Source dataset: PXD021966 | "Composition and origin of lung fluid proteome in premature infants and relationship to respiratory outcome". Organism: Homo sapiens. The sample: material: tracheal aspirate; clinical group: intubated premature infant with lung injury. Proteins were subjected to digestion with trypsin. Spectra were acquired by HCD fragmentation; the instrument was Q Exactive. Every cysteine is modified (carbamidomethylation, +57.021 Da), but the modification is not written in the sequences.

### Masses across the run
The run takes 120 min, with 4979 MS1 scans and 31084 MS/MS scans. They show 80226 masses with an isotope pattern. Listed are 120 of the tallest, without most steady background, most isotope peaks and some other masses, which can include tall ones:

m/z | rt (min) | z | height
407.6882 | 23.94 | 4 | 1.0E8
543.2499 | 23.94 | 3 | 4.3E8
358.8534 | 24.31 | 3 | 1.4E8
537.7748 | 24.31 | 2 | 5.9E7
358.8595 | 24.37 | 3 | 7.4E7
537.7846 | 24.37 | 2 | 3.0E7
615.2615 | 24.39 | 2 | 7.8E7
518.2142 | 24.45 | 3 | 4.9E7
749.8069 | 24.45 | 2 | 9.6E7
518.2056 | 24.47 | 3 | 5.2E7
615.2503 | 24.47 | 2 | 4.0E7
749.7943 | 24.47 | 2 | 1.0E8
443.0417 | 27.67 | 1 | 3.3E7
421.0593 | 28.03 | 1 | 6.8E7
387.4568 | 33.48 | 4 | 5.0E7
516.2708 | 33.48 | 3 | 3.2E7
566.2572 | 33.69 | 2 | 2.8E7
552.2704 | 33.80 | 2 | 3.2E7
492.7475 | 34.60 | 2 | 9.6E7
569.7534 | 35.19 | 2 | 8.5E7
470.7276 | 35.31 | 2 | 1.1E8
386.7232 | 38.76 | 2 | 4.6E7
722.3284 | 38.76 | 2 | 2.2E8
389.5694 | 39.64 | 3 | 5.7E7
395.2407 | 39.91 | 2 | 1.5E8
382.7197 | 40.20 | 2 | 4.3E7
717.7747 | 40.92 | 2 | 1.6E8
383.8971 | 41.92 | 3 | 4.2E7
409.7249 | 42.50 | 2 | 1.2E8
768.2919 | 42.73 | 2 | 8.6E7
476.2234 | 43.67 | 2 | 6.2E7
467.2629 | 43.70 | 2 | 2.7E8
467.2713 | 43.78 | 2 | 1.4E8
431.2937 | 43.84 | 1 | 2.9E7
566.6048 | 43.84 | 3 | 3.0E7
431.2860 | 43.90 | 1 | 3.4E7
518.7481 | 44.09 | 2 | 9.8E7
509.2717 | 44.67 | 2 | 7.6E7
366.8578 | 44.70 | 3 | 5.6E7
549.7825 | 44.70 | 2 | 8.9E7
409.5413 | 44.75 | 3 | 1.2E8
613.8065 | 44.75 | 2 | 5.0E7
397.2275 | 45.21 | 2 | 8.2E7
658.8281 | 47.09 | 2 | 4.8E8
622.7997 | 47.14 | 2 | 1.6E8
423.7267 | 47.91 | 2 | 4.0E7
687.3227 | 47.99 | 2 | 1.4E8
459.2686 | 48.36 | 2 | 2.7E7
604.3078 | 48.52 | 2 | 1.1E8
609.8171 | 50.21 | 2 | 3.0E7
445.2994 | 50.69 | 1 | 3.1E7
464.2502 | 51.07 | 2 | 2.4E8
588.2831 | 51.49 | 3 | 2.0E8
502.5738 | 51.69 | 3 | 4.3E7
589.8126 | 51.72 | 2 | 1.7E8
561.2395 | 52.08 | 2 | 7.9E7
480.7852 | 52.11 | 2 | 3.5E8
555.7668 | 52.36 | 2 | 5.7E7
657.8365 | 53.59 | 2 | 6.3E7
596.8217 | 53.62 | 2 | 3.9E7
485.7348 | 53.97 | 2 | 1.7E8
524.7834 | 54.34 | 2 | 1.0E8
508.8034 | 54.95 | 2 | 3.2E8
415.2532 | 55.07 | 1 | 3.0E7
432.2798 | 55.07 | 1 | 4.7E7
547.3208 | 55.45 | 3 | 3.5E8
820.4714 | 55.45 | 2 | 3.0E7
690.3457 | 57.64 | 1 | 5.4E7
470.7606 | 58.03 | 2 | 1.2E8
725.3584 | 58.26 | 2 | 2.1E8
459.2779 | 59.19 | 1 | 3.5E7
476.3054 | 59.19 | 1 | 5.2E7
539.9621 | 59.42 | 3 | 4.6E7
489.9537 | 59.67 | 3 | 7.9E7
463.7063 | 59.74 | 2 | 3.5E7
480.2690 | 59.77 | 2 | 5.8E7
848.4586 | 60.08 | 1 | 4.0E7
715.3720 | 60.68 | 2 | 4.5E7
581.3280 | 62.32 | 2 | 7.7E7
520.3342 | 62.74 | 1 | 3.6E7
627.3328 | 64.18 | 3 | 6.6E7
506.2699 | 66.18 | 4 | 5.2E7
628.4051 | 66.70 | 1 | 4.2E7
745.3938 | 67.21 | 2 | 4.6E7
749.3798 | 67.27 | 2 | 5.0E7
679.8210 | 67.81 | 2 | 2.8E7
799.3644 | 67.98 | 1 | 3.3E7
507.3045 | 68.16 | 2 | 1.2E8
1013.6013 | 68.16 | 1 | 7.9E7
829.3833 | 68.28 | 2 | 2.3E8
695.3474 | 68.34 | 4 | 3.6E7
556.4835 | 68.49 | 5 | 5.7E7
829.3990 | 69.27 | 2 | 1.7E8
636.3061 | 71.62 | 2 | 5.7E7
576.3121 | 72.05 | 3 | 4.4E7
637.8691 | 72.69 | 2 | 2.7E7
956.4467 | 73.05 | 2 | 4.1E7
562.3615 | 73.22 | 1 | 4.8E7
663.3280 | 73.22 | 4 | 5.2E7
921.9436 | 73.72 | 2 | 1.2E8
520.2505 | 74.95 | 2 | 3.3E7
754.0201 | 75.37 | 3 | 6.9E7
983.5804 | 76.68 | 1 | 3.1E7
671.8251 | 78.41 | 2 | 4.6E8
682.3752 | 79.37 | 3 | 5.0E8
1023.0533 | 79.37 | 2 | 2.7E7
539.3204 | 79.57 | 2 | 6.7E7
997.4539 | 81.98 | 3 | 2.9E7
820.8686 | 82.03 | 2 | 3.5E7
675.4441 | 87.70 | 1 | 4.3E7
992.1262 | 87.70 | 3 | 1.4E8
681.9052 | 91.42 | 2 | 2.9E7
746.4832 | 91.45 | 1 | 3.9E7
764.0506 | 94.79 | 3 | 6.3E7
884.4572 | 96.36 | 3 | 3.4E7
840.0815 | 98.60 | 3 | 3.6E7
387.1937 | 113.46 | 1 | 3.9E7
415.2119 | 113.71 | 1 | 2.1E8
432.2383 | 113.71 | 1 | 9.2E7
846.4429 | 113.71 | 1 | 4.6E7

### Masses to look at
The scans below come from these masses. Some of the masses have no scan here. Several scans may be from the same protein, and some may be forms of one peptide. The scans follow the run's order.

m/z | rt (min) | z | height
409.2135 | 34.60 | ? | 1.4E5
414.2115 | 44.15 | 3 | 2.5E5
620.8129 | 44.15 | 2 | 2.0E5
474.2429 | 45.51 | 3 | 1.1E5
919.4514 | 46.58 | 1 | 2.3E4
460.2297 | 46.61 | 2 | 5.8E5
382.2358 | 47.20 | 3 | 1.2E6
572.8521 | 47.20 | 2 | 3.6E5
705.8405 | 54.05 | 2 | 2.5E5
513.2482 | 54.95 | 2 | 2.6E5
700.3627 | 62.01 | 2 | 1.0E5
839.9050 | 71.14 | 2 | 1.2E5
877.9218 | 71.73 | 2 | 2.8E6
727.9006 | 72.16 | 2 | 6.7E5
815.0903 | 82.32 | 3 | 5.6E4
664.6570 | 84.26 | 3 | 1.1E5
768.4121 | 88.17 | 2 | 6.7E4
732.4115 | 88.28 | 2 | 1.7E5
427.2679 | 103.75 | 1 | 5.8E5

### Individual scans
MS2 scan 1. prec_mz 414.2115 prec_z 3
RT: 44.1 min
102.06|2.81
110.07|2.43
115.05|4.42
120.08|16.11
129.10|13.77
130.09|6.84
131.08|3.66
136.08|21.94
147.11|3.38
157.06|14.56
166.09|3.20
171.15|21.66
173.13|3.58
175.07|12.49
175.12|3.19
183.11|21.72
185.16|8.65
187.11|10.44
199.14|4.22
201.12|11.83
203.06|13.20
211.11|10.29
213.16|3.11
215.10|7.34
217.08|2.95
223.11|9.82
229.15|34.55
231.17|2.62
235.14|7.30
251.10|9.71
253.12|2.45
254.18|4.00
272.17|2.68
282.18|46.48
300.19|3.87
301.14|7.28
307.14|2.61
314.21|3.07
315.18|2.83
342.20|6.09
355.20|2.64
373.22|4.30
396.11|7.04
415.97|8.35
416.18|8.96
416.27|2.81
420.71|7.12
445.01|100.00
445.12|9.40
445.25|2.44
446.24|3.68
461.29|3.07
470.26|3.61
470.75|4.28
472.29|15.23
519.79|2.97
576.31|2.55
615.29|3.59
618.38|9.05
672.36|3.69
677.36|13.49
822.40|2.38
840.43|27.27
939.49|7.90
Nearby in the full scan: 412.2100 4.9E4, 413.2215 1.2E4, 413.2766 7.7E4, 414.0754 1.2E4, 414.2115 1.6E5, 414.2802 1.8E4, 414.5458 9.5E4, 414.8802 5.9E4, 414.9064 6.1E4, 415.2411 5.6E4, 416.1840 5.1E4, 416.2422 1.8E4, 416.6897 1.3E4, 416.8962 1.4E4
What each peak is:
  840.43 y6
  136.08 imm Y
  129.10 y1-H2O
  677.36 y5
  203.06 b2
  175.07 a2
  939.49 y7
  420.71 y6²⁺
  130.09 y1-NH3
  470.26 y7²⁺
  147.11 y1
  461.29 y3
  519.79 y8²⁺
  576.31 y4
  822.40 y6-H2O
Candidate sequences:
1. SDVVYTDWKK: almost certain, 99%
Source protein: Alpha-1-acid glycoprotein 1 (ORM1, P02763)

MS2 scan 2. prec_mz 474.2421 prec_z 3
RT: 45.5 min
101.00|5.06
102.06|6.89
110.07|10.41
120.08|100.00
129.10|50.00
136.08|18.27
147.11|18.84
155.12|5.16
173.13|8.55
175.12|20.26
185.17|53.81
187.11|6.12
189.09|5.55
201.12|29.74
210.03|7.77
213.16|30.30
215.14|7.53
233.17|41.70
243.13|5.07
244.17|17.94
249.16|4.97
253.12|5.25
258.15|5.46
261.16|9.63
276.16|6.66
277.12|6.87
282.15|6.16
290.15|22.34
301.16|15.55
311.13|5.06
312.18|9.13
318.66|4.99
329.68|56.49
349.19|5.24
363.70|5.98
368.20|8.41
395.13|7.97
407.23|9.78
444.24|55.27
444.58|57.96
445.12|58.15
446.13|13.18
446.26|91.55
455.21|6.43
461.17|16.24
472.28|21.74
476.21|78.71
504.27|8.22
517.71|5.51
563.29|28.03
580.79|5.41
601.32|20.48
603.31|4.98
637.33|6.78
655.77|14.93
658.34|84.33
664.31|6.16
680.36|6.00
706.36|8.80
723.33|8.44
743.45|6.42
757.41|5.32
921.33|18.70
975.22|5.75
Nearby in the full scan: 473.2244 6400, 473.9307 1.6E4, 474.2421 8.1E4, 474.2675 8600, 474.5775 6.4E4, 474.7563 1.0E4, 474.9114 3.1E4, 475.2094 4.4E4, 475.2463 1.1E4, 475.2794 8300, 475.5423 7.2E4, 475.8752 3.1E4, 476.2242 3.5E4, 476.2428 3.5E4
What each peak is:
  120.08 imm F
  658.34 y6
  329.68 y6²⁺
  129.10 y1-H2O
  233.17 a2
  601.32 y5
  147.11 y1
  301.16 y5²⁺
  261.16 b2
  504.27 y4
  102.06 imm E
  637.33 y11²⁺
  276.16 y2
  455.21 internal PEVE
  664.31 b5
  258.15 y2-H2O
  580.79 y10²⁺
  757.41 y7
Candidate sequences:
1. FLKDCVGPEVEK: almost certain, 99%
Source protein: Phosphoglycerate kinase 1 (PGK1, P00558)

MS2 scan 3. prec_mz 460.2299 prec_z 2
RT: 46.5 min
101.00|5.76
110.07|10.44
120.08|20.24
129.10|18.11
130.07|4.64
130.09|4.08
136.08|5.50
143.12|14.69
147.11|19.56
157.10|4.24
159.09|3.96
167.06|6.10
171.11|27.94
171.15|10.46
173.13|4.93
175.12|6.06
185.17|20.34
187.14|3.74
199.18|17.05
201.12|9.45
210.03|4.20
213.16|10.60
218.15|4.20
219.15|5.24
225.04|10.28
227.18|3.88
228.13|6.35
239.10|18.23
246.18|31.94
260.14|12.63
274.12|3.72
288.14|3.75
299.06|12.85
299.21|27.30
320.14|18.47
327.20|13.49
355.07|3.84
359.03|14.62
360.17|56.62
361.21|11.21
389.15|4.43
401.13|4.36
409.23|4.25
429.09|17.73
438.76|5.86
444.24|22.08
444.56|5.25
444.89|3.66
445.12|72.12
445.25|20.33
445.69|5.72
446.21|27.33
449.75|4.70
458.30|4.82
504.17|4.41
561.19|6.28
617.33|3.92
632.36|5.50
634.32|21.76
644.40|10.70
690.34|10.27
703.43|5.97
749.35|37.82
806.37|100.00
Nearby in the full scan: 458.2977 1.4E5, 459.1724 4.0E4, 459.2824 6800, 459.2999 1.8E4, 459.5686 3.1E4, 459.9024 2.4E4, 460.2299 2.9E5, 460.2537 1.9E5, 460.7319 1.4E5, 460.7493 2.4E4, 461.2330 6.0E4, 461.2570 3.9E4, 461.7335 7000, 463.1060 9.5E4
What each peak is:
  806.37 y7
  749.35 y6
  246.18 y2
  171.11 b2
  634.32 y5
  147.11 y1
  129.10 y1-H2O
  143.12 a2
  361.21 y3
  389.15 internal DSW
  504.17 internal DSWD
  130.09 y1-NH3
  159.09 imm W
Candidate sequences:
1. LGDSWDVK: almost certain, 99%
Source protein: Pancreatic adenocarcinoma up-regulated factor (ZG16B, Q96DA0)

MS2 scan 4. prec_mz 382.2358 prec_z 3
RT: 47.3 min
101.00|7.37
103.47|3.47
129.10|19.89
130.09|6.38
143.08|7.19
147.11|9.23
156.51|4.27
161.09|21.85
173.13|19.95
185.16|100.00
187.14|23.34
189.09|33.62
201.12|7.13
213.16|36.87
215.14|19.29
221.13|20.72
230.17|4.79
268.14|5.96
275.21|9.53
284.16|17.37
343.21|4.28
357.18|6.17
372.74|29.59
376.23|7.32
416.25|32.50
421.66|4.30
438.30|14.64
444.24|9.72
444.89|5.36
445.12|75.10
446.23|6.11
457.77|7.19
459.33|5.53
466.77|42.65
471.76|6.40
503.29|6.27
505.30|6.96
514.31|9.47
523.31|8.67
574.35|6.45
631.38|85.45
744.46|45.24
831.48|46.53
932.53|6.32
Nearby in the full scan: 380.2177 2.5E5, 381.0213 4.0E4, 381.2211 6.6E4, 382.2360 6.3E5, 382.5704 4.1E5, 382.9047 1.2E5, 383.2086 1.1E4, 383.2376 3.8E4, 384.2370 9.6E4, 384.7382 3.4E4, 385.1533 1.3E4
What each peak is:
  185.16 a2
  831.48 y8
  744.46 y7
  466.77 y9²⁺
  213.16 b2
  189.09 internal TS
  416.25 y8²⁺
  372.74 y7²⁺
  187.14 internal IT-CO
  161.09 internal TS-CO
  129.10 y1-H2O
  215.14 internal IT
  514.31 y10-H2O²⁺
  147.11 y1
  523.31 y10²⁺
  376.23 precursor-H2O³⁺
  457.77 y9-H2O²⁺
  130.09 y1-NH3
  932.53 y9
  357.18 internal AGEV
Candidate sequences:
1. VITSKAGEVIK: almost certain, 98%
Source protein: DnaJ homolog subfamily A member 4 (DNAJA4, Q8WW22)

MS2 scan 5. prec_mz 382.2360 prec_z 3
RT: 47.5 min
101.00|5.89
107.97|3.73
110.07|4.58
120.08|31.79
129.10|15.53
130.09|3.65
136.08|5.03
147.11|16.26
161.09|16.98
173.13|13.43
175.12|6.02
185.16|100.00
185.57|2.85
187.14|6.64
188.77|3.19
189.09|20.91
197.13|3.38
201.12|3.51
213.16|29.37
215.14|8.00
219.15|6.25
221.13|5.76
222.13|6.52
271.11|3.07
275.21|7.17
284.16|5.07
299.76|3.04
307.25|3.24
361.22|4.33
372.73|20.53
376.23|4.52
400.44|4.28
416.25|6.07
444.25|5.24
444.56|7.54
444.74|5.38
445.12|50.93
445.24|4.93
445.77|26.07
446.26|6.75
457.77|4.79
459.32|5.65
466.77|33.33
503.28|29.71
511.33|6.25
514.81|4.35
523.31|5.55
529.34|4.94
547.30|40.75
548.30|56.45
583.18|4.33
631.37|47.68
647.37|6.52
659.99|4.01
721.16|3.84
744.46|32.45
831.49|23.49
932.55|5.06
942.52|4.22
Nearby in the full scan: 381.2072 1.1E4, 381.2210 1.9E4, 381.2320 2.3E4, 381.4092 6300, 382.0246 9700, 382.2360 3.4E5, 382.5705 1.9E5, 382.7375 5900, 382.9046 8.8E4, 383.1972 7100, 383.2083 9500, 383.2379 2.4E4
Same precursor as scan 4 and at about the same time. The peaks in common include that scan's y1, y7, y7²⁺, y8, y8²⁺, y9, y9²⁺ and y10²⁺.
What each peak is:
  185.16 a2
  466.77 y9²⁺
  744.46 y7
  213.16 b2
  831.49 y8
  372.73 y7²⁺
  147.11 y1
  129.10 y1-H2O
  511.33 b5-H2O
  416.25 y8²⁺
  523.31 y10²⁺
  932.55 y9
  529.34 b5
  457.77 y9-H2O²⁺
  376.23 precursor-H2O³⁺
  130.09 y1-NH3
Candidate sequences:
1. VITSKAGEVIK: about even, 60%
2. KVLTSLGDAIK: about even, 40%
Source protein: DnaJ homolog subfamily A member 4 (DNAJA4, Q8WW22), if the peptide is right

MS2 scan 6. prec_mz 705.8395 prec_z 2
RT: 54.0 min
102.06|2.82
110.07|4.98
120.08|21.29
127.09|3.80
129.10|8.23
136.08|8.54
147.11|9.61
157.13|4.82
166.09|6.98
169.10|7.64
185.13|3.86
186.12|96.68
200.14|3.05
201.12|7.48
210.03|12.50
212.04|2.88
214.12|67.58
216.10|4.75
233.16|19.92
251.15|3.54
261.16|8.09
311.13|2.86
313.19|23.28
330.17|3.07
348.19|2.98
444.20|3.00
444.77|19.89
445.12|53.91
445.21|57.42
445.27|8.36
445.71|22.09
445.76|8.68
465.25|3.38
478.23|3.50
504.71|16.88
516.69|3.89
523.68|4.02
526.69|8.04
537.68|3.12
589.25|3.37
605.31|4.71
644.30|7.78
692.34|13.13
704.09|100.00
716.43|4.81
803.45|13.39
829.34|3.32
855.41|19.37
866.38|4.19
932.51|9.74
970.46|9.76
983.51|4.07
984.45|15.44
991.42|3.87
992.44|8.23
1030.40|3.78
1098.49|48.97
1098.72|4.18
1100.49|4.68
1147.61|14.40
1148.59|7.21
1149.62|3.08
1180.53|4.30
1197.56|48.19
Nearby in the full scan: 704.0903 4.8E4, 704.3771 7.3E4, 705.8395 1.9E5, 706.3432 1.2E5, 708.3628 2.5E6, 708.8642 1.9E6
What each peak is:
  186.12 a2
  214.12 b2
  1098.49 y9
  1197.56 y10
  313.19 b3
  855.41 y7
  984.45 y8
  692.34 y6
  147.11 y1
  136.08 imm Y
  129.10 y1-H2O
  605.31 y5
  1180.53 y10-NH3
  330.17 internal SEL
  102.06 imm E
Candidate sequences:
1. NVVNEYSSELEK: almost certain, 99%
Source protein: Fibrinogen beta chain (FGB, P02675)

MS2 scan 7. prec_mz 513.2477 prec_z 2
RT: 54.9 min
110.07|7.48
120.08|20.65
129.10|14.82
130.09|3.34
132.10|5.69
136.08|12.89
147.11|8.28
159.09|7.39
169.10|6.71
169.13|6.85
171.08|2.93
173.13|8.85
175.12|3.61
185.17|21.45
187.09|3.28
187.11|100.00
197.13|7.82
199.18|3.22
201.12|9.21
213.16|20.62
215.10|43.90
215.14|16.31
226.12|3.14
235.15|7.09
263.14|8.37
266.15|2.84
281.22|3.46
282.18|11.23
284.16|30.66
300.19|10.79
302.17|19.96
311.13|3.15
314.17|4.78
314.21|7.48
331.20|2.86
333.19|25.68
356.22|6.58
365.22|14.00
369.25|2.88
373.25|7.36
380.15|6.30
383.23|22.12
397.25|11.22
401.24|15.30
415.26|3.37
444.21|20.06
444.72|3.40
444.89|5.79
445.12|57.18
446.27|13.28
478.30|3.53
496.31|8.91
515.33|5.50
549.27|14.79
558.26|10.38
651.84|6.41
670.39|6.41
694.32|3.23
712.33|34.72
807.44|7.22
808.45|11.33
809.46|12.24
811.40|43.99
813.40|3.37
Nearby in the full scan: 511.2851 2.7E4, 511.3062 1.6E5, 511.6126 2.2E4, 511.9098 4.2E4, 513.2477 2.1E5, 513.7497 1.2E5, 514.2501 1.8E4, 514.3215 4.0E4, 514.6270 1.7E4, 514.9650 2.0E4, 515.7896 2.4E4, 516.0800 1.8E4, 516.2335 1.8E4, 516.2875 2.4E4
What each peak is:
  187.11 a2
  811.40 y6
  215.10 b2
  712.33 y5
  333.19 y2
  129.10 y1-H2O
  549.27 y4
  136.08 imm Y
  147.11 y1
  159.09 imm W
  380.15 internal YTD
  314.17 b3
  130.09 y1-NH3
  694.32 y5-H2O
Candidate sequences:
1. DVVYTDWK: almost certain, 99%
Source protein: Alpha-1-acid glycoprotein 1 (ORM1, P02763)

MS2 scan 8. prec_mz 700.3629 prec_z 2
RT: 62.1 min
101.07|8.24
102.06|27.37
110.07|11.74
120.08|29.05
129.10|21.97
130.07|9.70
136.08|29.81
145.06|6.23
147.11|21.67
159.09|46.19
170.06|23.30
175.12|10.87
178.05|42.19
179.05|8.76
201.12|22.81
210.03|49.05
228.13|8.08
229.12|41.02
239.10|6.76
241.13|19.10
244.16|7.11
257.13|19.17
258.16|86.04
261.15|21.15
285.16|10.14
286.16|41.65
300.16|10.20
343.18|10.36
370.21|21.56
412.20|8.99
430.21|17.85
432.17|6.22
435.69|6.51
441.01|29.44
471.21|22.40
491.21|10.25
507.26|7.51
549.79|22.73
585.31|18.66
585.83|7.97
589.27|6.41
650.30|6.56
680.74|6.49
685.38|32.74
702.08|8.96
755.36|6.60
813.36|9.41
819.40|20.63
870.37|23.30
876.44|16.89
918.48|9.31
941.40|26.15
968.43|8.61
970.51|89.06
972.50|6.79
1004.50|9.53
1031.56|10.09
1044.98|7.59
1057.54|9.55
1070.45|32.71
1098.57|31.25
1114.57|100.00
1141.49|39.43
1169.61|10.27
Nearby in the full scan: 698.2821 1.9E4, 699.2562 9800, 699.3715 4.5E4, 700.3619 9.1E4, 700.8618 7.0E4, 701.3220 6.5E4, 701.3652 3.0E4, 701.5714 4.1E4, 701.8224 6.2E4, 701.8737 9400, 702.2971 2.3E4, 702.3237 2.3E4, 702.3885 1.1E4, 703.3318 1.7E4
What each peak is:
  1114.57 y11
  970.51 y9
  258.16 a2
  159.09 imm W
  286.16 b2
  685.38 y6
  430.21 b4
  175.12 y1
  343.18 b3
  1057.54 y10
  412.20 b4-H2O
Candidate sequences:
1. WVGSPSTPAGWVR: more likely than not, 80%
2. other: less likely, 20%
Source protein: Basal cell adhesion molecule (BCAM, P50895), if the peptide is right

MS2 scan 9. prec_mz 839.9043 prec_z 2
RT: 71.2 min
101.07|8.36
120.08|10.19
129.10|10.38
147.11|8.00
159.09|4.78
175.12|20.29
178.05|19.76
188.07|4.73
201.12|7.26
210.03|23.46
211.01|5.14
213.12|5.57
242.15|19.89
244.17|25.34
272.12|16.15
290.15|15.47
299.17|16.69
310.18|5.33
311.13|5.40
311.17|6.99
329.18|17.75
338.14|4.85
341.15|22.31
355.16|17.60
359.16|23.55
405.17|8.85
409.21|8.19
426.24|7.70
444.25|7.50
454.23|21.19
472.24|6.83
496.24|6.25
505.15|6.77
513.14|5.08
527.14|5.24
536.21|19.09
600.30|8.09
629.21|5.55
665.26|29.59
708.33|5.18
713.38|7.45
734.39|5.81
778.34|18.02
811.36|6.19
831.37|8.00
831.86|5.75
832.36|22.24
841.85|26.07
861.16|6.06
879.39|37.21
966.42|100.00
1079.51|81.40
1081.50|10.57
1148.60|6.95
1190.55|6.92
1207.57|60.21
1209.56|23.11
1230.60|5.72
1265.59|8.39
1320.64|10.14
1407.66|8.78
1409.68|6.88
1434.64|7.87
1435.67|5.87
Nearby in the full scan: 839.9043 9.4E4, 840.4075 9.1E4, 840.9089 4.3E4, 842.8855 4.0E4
What each peak is:
  966.42 y8
  1079.51 y9
  1207.57 y10
  879.39 y7
  665.26 y5
  359.16 b4
  341.15 b4-H2O
  454.23 b5-H2O
  175.12 y1
  242.15 internal LQ
  536.21 y4
  778.34 y6
  329.18 internal SLQ
  272.12 b3
  290.15 y2
  1320.64 y11
  405.17 y3
  101.07 imm Q
  600.30 b6
  444.25 a5
  713.38 b7
  201.12 internal SL
  311.17 internal SLQ-H2O
  1190.55 y10-NH3
  472.24 b5
Candidate sequences:
1. GDVSLQLSTLEMDDR: almost certain, 99%
Source protein: V-set and immunoglobulin domain-containing protein 4 (VSIG4, Q9Y279)

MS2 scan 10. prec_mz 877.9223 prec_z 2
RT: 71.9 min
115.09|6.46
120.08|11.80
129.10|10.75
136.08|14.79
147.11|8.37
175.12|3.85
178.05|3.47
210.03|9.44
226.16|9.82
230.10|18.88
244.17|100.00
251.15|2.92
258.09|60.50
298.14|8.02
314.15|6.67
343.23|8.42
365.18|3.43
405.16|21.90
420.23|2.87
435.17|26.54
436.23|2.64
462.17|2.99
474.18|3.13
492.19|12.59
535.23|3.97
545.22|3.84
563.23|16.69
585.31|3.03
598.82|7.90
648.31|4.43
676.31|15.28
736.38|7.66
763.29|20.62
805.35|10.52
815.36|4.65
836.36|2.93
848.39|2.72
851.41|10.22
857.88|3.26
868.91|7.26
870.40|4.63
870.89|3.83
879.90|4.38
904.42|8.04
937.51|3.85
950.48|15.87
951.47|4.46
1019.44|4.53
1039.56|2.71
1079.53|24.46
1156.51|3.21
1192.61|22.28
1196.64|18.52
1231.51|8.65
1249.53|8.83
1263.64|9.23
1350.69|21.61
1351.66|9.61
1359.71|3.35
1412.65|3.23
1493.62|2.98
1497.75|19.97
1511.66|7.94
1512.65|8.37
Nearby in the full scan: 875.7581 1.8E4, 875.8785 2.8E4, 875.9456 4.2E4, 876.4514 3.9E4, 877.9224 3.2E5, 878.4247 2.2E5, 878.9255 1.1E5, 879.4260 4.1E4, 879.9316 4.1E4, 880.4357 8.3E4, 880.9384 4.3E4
What each peak is:
  244.17 y2
  405.16 internal MIC
  676.31 b12²⁺
  492.19 internal SMIC
  129.10 y1-H2O
  226.16 y2-H2O
  1351.66 b12
  147.11 y1
  1512.65 b13+i
  1511.66 b13
  868.91 precursor-H2O²⁺
  648.31 y5
  1412.65 y12
  585.31 b5
Candidate sequences:
1. GERELPNSHSMICPK: more likely than not, 75%
2. other: less likely, 25%
Source protein: Neuronal tyrosine-phosphorylated phosphoinositide-3-kinase adapter 1 (NYAP1, Q6ZVC0), if the peptide is right

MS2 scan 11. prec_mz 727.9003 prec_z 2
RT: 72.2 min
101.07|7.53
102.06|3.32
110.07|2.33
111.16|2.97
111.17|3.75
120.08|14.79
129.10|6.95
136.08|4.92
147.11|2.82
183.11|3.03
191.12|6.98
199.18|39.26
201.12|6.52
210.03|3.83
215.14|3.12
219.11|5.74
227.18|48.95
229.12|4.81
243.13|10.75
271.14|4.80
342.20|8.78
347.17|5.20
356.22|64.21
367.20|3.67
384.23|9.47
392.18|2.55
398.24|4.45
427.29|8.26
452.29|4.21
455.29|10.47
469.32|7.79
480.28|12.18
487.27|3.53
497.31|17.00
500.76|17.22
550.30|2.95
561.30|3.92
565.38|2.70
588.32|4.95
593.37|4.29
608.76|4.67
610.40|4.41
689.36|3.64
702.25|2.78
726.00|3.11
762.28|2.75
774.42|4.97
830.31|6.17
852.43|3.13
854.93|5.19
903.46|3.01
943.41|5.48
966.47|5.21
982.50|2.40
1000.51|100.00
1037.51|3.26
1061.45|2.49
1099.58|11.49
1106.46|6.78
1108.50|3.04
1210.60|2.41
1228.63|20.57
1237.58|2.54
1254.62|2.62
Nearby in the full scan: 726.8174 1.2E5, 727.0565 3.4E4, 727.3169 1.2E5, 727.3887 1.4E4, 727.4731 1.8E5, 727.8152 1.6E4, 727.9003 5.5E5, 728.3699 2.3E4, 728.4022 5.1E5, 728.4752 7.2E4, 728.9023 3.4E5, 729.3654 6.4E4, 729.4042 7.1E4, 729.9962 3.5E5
What each peak is:
  1000.51 y9
  356.22 b3
  227.18 b2
  199.18 a2
  1228.63 y11
  500.76 y9²⁺
  1099.58 y10
  243.13 internal LE
  455.29 b4
  342.20 internal LEV
  427.29 a4
  129.10 y1-H2O
  201.12 internal VT
  774.42 y7
  588.32 y5
  229.12 internal EV
  487.27 y4
  102.06 imm E
  215.14 internal LE-CO
  183.11 internal VT-H2O
  903.46 y8
  550.30 y10²⁺
  147.11 y1
  982.50 y9-H2O
Candidate sequences:
1. ILEVPESVTGPWK: almost certain, 99%
Source protein: V-set and immunoglobulin domain-containing protein 4 (VSIG4, Q9Y279)

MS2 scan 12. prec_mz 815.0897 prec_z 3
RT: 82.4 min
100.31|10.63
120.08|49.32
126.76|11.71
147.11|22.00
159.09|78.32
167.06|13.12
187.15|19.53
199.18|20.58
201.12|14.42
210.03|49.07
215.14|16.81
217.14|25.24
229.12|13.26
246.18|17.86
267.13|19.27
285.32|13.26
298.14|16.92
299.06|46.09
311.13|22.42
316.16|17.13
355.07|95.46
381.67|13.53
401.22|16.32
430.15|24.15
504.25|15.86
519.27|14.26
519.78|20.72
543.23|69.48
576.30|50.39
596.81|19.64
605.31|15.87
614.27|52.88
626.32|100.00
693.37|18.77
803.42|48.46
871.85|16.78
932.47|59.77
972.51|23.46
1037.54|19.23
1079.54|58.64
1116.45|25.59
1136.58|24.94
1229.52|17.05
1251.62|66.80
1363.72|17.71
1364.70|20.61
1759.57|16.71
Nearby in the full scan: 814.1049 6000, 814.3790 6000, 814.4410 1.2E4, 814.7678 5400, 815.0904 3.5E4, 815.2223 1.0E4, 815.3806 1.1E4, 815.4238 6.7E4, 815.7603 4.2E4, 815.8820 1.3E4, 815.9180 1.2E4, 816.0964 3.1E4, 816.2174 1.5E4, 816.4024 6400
What each peak is:
  626.32 b11²⁺
  1251.62 b11
  932.47 y8
  1079.54 y9
  576.30 y5
  120.08 imm F
  803.42 y7
  1136.58 b10
  147.11 y1
  1364.70 b12
  199.18 a2
  596.81 y10²⁺
  1037.54 b9
  246.18 y2
  201.12 internal IS
  519.27 b9²⁺
  229.12 internal DI
Candidate sequences:
1. ILNERPENAVDIFENISQDVK: highly likely, 90%
Source protein: Radial spoke head protein 4 homolog A (RSPH4A, Q5TD94)

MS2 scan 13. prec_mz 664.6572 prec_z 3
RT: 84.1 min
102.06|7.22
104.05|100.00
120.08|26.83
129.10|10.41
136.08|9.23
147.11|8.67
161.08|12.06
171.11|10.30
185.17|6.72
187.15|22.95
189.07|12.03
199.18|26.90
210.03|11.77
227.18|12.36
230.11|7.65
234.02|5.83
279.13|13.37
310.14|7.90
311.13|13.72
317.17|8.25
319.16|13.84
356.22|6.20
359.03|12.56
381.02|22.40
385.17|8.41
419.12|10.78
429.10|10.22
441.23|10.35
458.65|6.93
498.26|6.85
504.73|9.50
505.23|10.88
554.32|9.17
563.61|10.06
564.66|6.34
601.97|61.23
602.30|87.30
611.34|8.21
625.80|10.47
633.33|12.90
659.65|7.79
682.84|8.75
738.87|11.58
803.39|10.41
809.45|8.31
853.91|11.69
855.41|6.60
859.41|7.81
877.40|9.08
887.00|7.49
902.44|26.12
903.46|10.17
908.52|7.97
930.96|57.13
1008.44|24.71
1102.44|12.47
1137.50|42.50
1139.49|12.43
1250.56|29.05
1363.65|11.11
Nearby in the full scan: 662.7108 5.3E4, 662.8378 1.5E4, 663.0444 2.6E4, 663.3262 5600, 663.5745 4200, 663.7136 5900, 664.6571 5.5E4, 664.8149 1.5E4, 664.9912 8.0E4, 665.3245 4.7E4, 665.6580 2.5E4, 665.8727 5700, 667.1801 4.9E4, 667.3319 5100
What each peak is:
  104.05 imm M
  602.30 y15³⁺+i
  601.97 y15³⁺
  930.96 y16²⁺
  1137.50 y9
  1250.56 y10
  199.18 internal LL-CO
  902.44 y15²⁺
  1008.44 y8
  319.16 y3
  633.33 y5
  227.18 internal LL
  161.08 a2
  189.07 b2
  853.91 y14²⁺
  738.87 y12²⁺
  1363.65 y11
  505.23 y8²⁺+i
  625.80 y10²⁺
  129.10 y1-H2O
  803.39 y13²⁺
  441.23 internal PTEL
  504.73 y8²⁺
  554.32 internal PTELL
  877.40 y7
  147.11 y1
  385.17 internal GPTE
  317.17 y5²⁺
  859.41 y7-H2O
  102.06 imm E
  356.22 internal ELL
Candidate sequences:
1. MGPTELLIEMEDWKGDK: almost certain, 99%
Source protein: Fibrinogen beta chain (FGB, P02675)

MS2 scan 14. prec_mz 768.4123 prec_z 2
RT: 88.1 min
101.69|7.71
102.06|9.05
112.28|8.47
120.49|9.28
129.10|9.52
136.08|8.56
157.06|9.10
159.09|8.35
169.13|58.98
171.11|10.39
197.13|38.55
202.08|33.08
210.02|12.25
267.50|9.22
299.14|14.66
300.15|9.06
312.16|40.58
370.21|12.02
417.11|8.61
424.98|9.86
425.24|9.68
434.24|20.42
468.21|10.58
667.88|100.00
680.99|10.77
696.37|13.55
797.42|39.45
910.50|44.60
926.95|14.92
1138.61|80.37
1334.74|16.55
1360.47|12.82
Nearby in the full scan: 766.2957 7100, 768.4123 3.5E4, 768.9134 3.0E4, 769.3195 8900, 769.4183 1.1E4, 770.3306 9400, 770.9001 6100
What each peak is:
  667.88 y11²⁺
  1138.61 y9
  169.13 internal PV-CO
  910.50 y7
  312.16 internal PVD
  797.42 y6
  197.13 internal PV
  202.08 b2
  434.24 y3
  1334.74 y11
  299.14 b3
  696.37 y5
  425.24 internal PVDI
  129.10 y1-H2O
  136.08 imm Y
  159.09 imm W
Candidate sequences:
1. SNPVDILTYVTWK: almost certain, 99%
Source protein: L-lactate dehydrogenase B chain (LDHB, P07195)

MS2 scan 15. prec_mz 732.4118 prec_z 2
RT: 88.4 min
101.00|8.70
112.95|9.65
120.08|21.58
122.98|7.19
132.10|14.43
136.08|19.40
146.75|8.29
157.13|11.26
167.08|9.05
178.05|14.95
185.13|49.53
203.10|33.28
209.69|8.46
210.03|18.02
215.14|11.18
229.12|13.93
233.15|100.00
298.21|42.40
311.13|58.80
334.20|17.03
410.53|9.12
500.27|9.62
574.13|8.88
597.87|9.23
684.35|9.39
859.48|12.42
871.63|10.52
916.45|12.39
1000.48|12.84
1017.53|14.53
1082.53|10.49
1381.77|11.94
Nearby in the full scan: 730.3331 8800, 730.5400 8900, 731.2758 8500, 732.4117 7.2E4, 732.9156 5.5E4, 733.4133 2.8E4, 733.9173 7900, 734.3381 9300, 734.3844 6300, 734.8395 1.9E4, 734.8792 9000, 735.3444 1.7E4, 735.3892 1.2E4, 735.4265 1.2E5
What each peak is:
  233.15 y2
  185.13 b2
  298.21 b3
  203.10 internal TT
  120.08 imm F
  334.20 y3
  132.10 y1
  859.48 b9
  157.13 a2
  215.14 y2-H2O
Candidate sequences:
1. IAIFGATGQTGLTTL: almost certain, 99%
Source protein: Flavin reductase (NADPH) (BLVRB, P30043)

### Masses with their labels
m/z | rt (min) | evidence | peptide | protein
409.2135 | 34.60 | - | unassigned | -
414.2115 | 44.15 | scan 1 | SDVVYTDWKK | ORM1
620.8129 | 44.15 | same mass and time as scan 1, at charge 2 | SDVVYTDWKK | ORM1
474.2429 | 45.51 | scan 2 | FLKDCVGPEVEK | PGK1
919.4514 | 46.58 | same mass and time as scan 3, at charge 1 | LGDSWDVK | ZG16B
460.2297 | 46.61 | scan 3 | LGDSWDVK | ZG16B
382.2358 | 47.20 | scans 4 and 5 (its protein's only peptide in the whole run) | VITSKAGEVIK | DNAJA4 (rests on one peptide)
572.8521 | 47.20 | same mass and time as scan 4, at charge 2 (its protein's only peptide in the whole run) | VITSKAGEVIK | DNAJA4 (rests on one peptide)
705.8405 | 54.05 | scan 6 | NVVNEYSSELEK | FGB
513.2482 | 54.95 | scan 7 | DVVYTDWK | ORM1
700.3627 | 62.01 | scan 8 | WVGSPSTPAGWVR (uncertain) | BCAM, if the peptide is right
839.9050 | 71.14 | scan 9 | GDVSLQLSTLEMDDR | VSIG4
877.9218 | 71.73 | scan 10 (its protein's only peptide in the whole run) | GERELPNSHSMICPK (uncertain) | NYAP1, if the peptide is right (rests on one peptide)
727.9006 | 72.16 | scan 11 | ILEVPESVTGPWK | VSIG4
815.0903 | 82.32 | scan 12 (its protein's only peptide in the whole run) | ILNERPENAVDIFENISQDVK | RSPH4A (rests on one peptide)
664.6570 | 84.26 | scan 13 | MGPTELLIEMEDWKGDK | FGB
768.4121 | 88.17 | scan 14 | SNPVDILTYVTWK | LDHB
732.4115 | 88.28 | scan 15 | IAIFGATGQTGLTTL | BLVRB
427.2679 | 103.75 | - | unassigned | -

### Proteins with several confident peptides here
- Scans 1 and 7: 2 peptides of Alpha-1-acid glycoprotein 1 (ORM1, P02763). These scans cover residues 171-180 of its 201 residues.
- Scans 6 and 13: 2 peptides of Fibrinogen beta chain (FGB, P02675). These scans cover residues 167-178 and 335-351 of its 491 residues.
- Scans 9 and 11: 2 peptides of V-set and immunoglobulin domain-containing protein 4 (VSIG4, Q9Y279). These scans cover residues 22-34 and 94-108 of its 399 residues.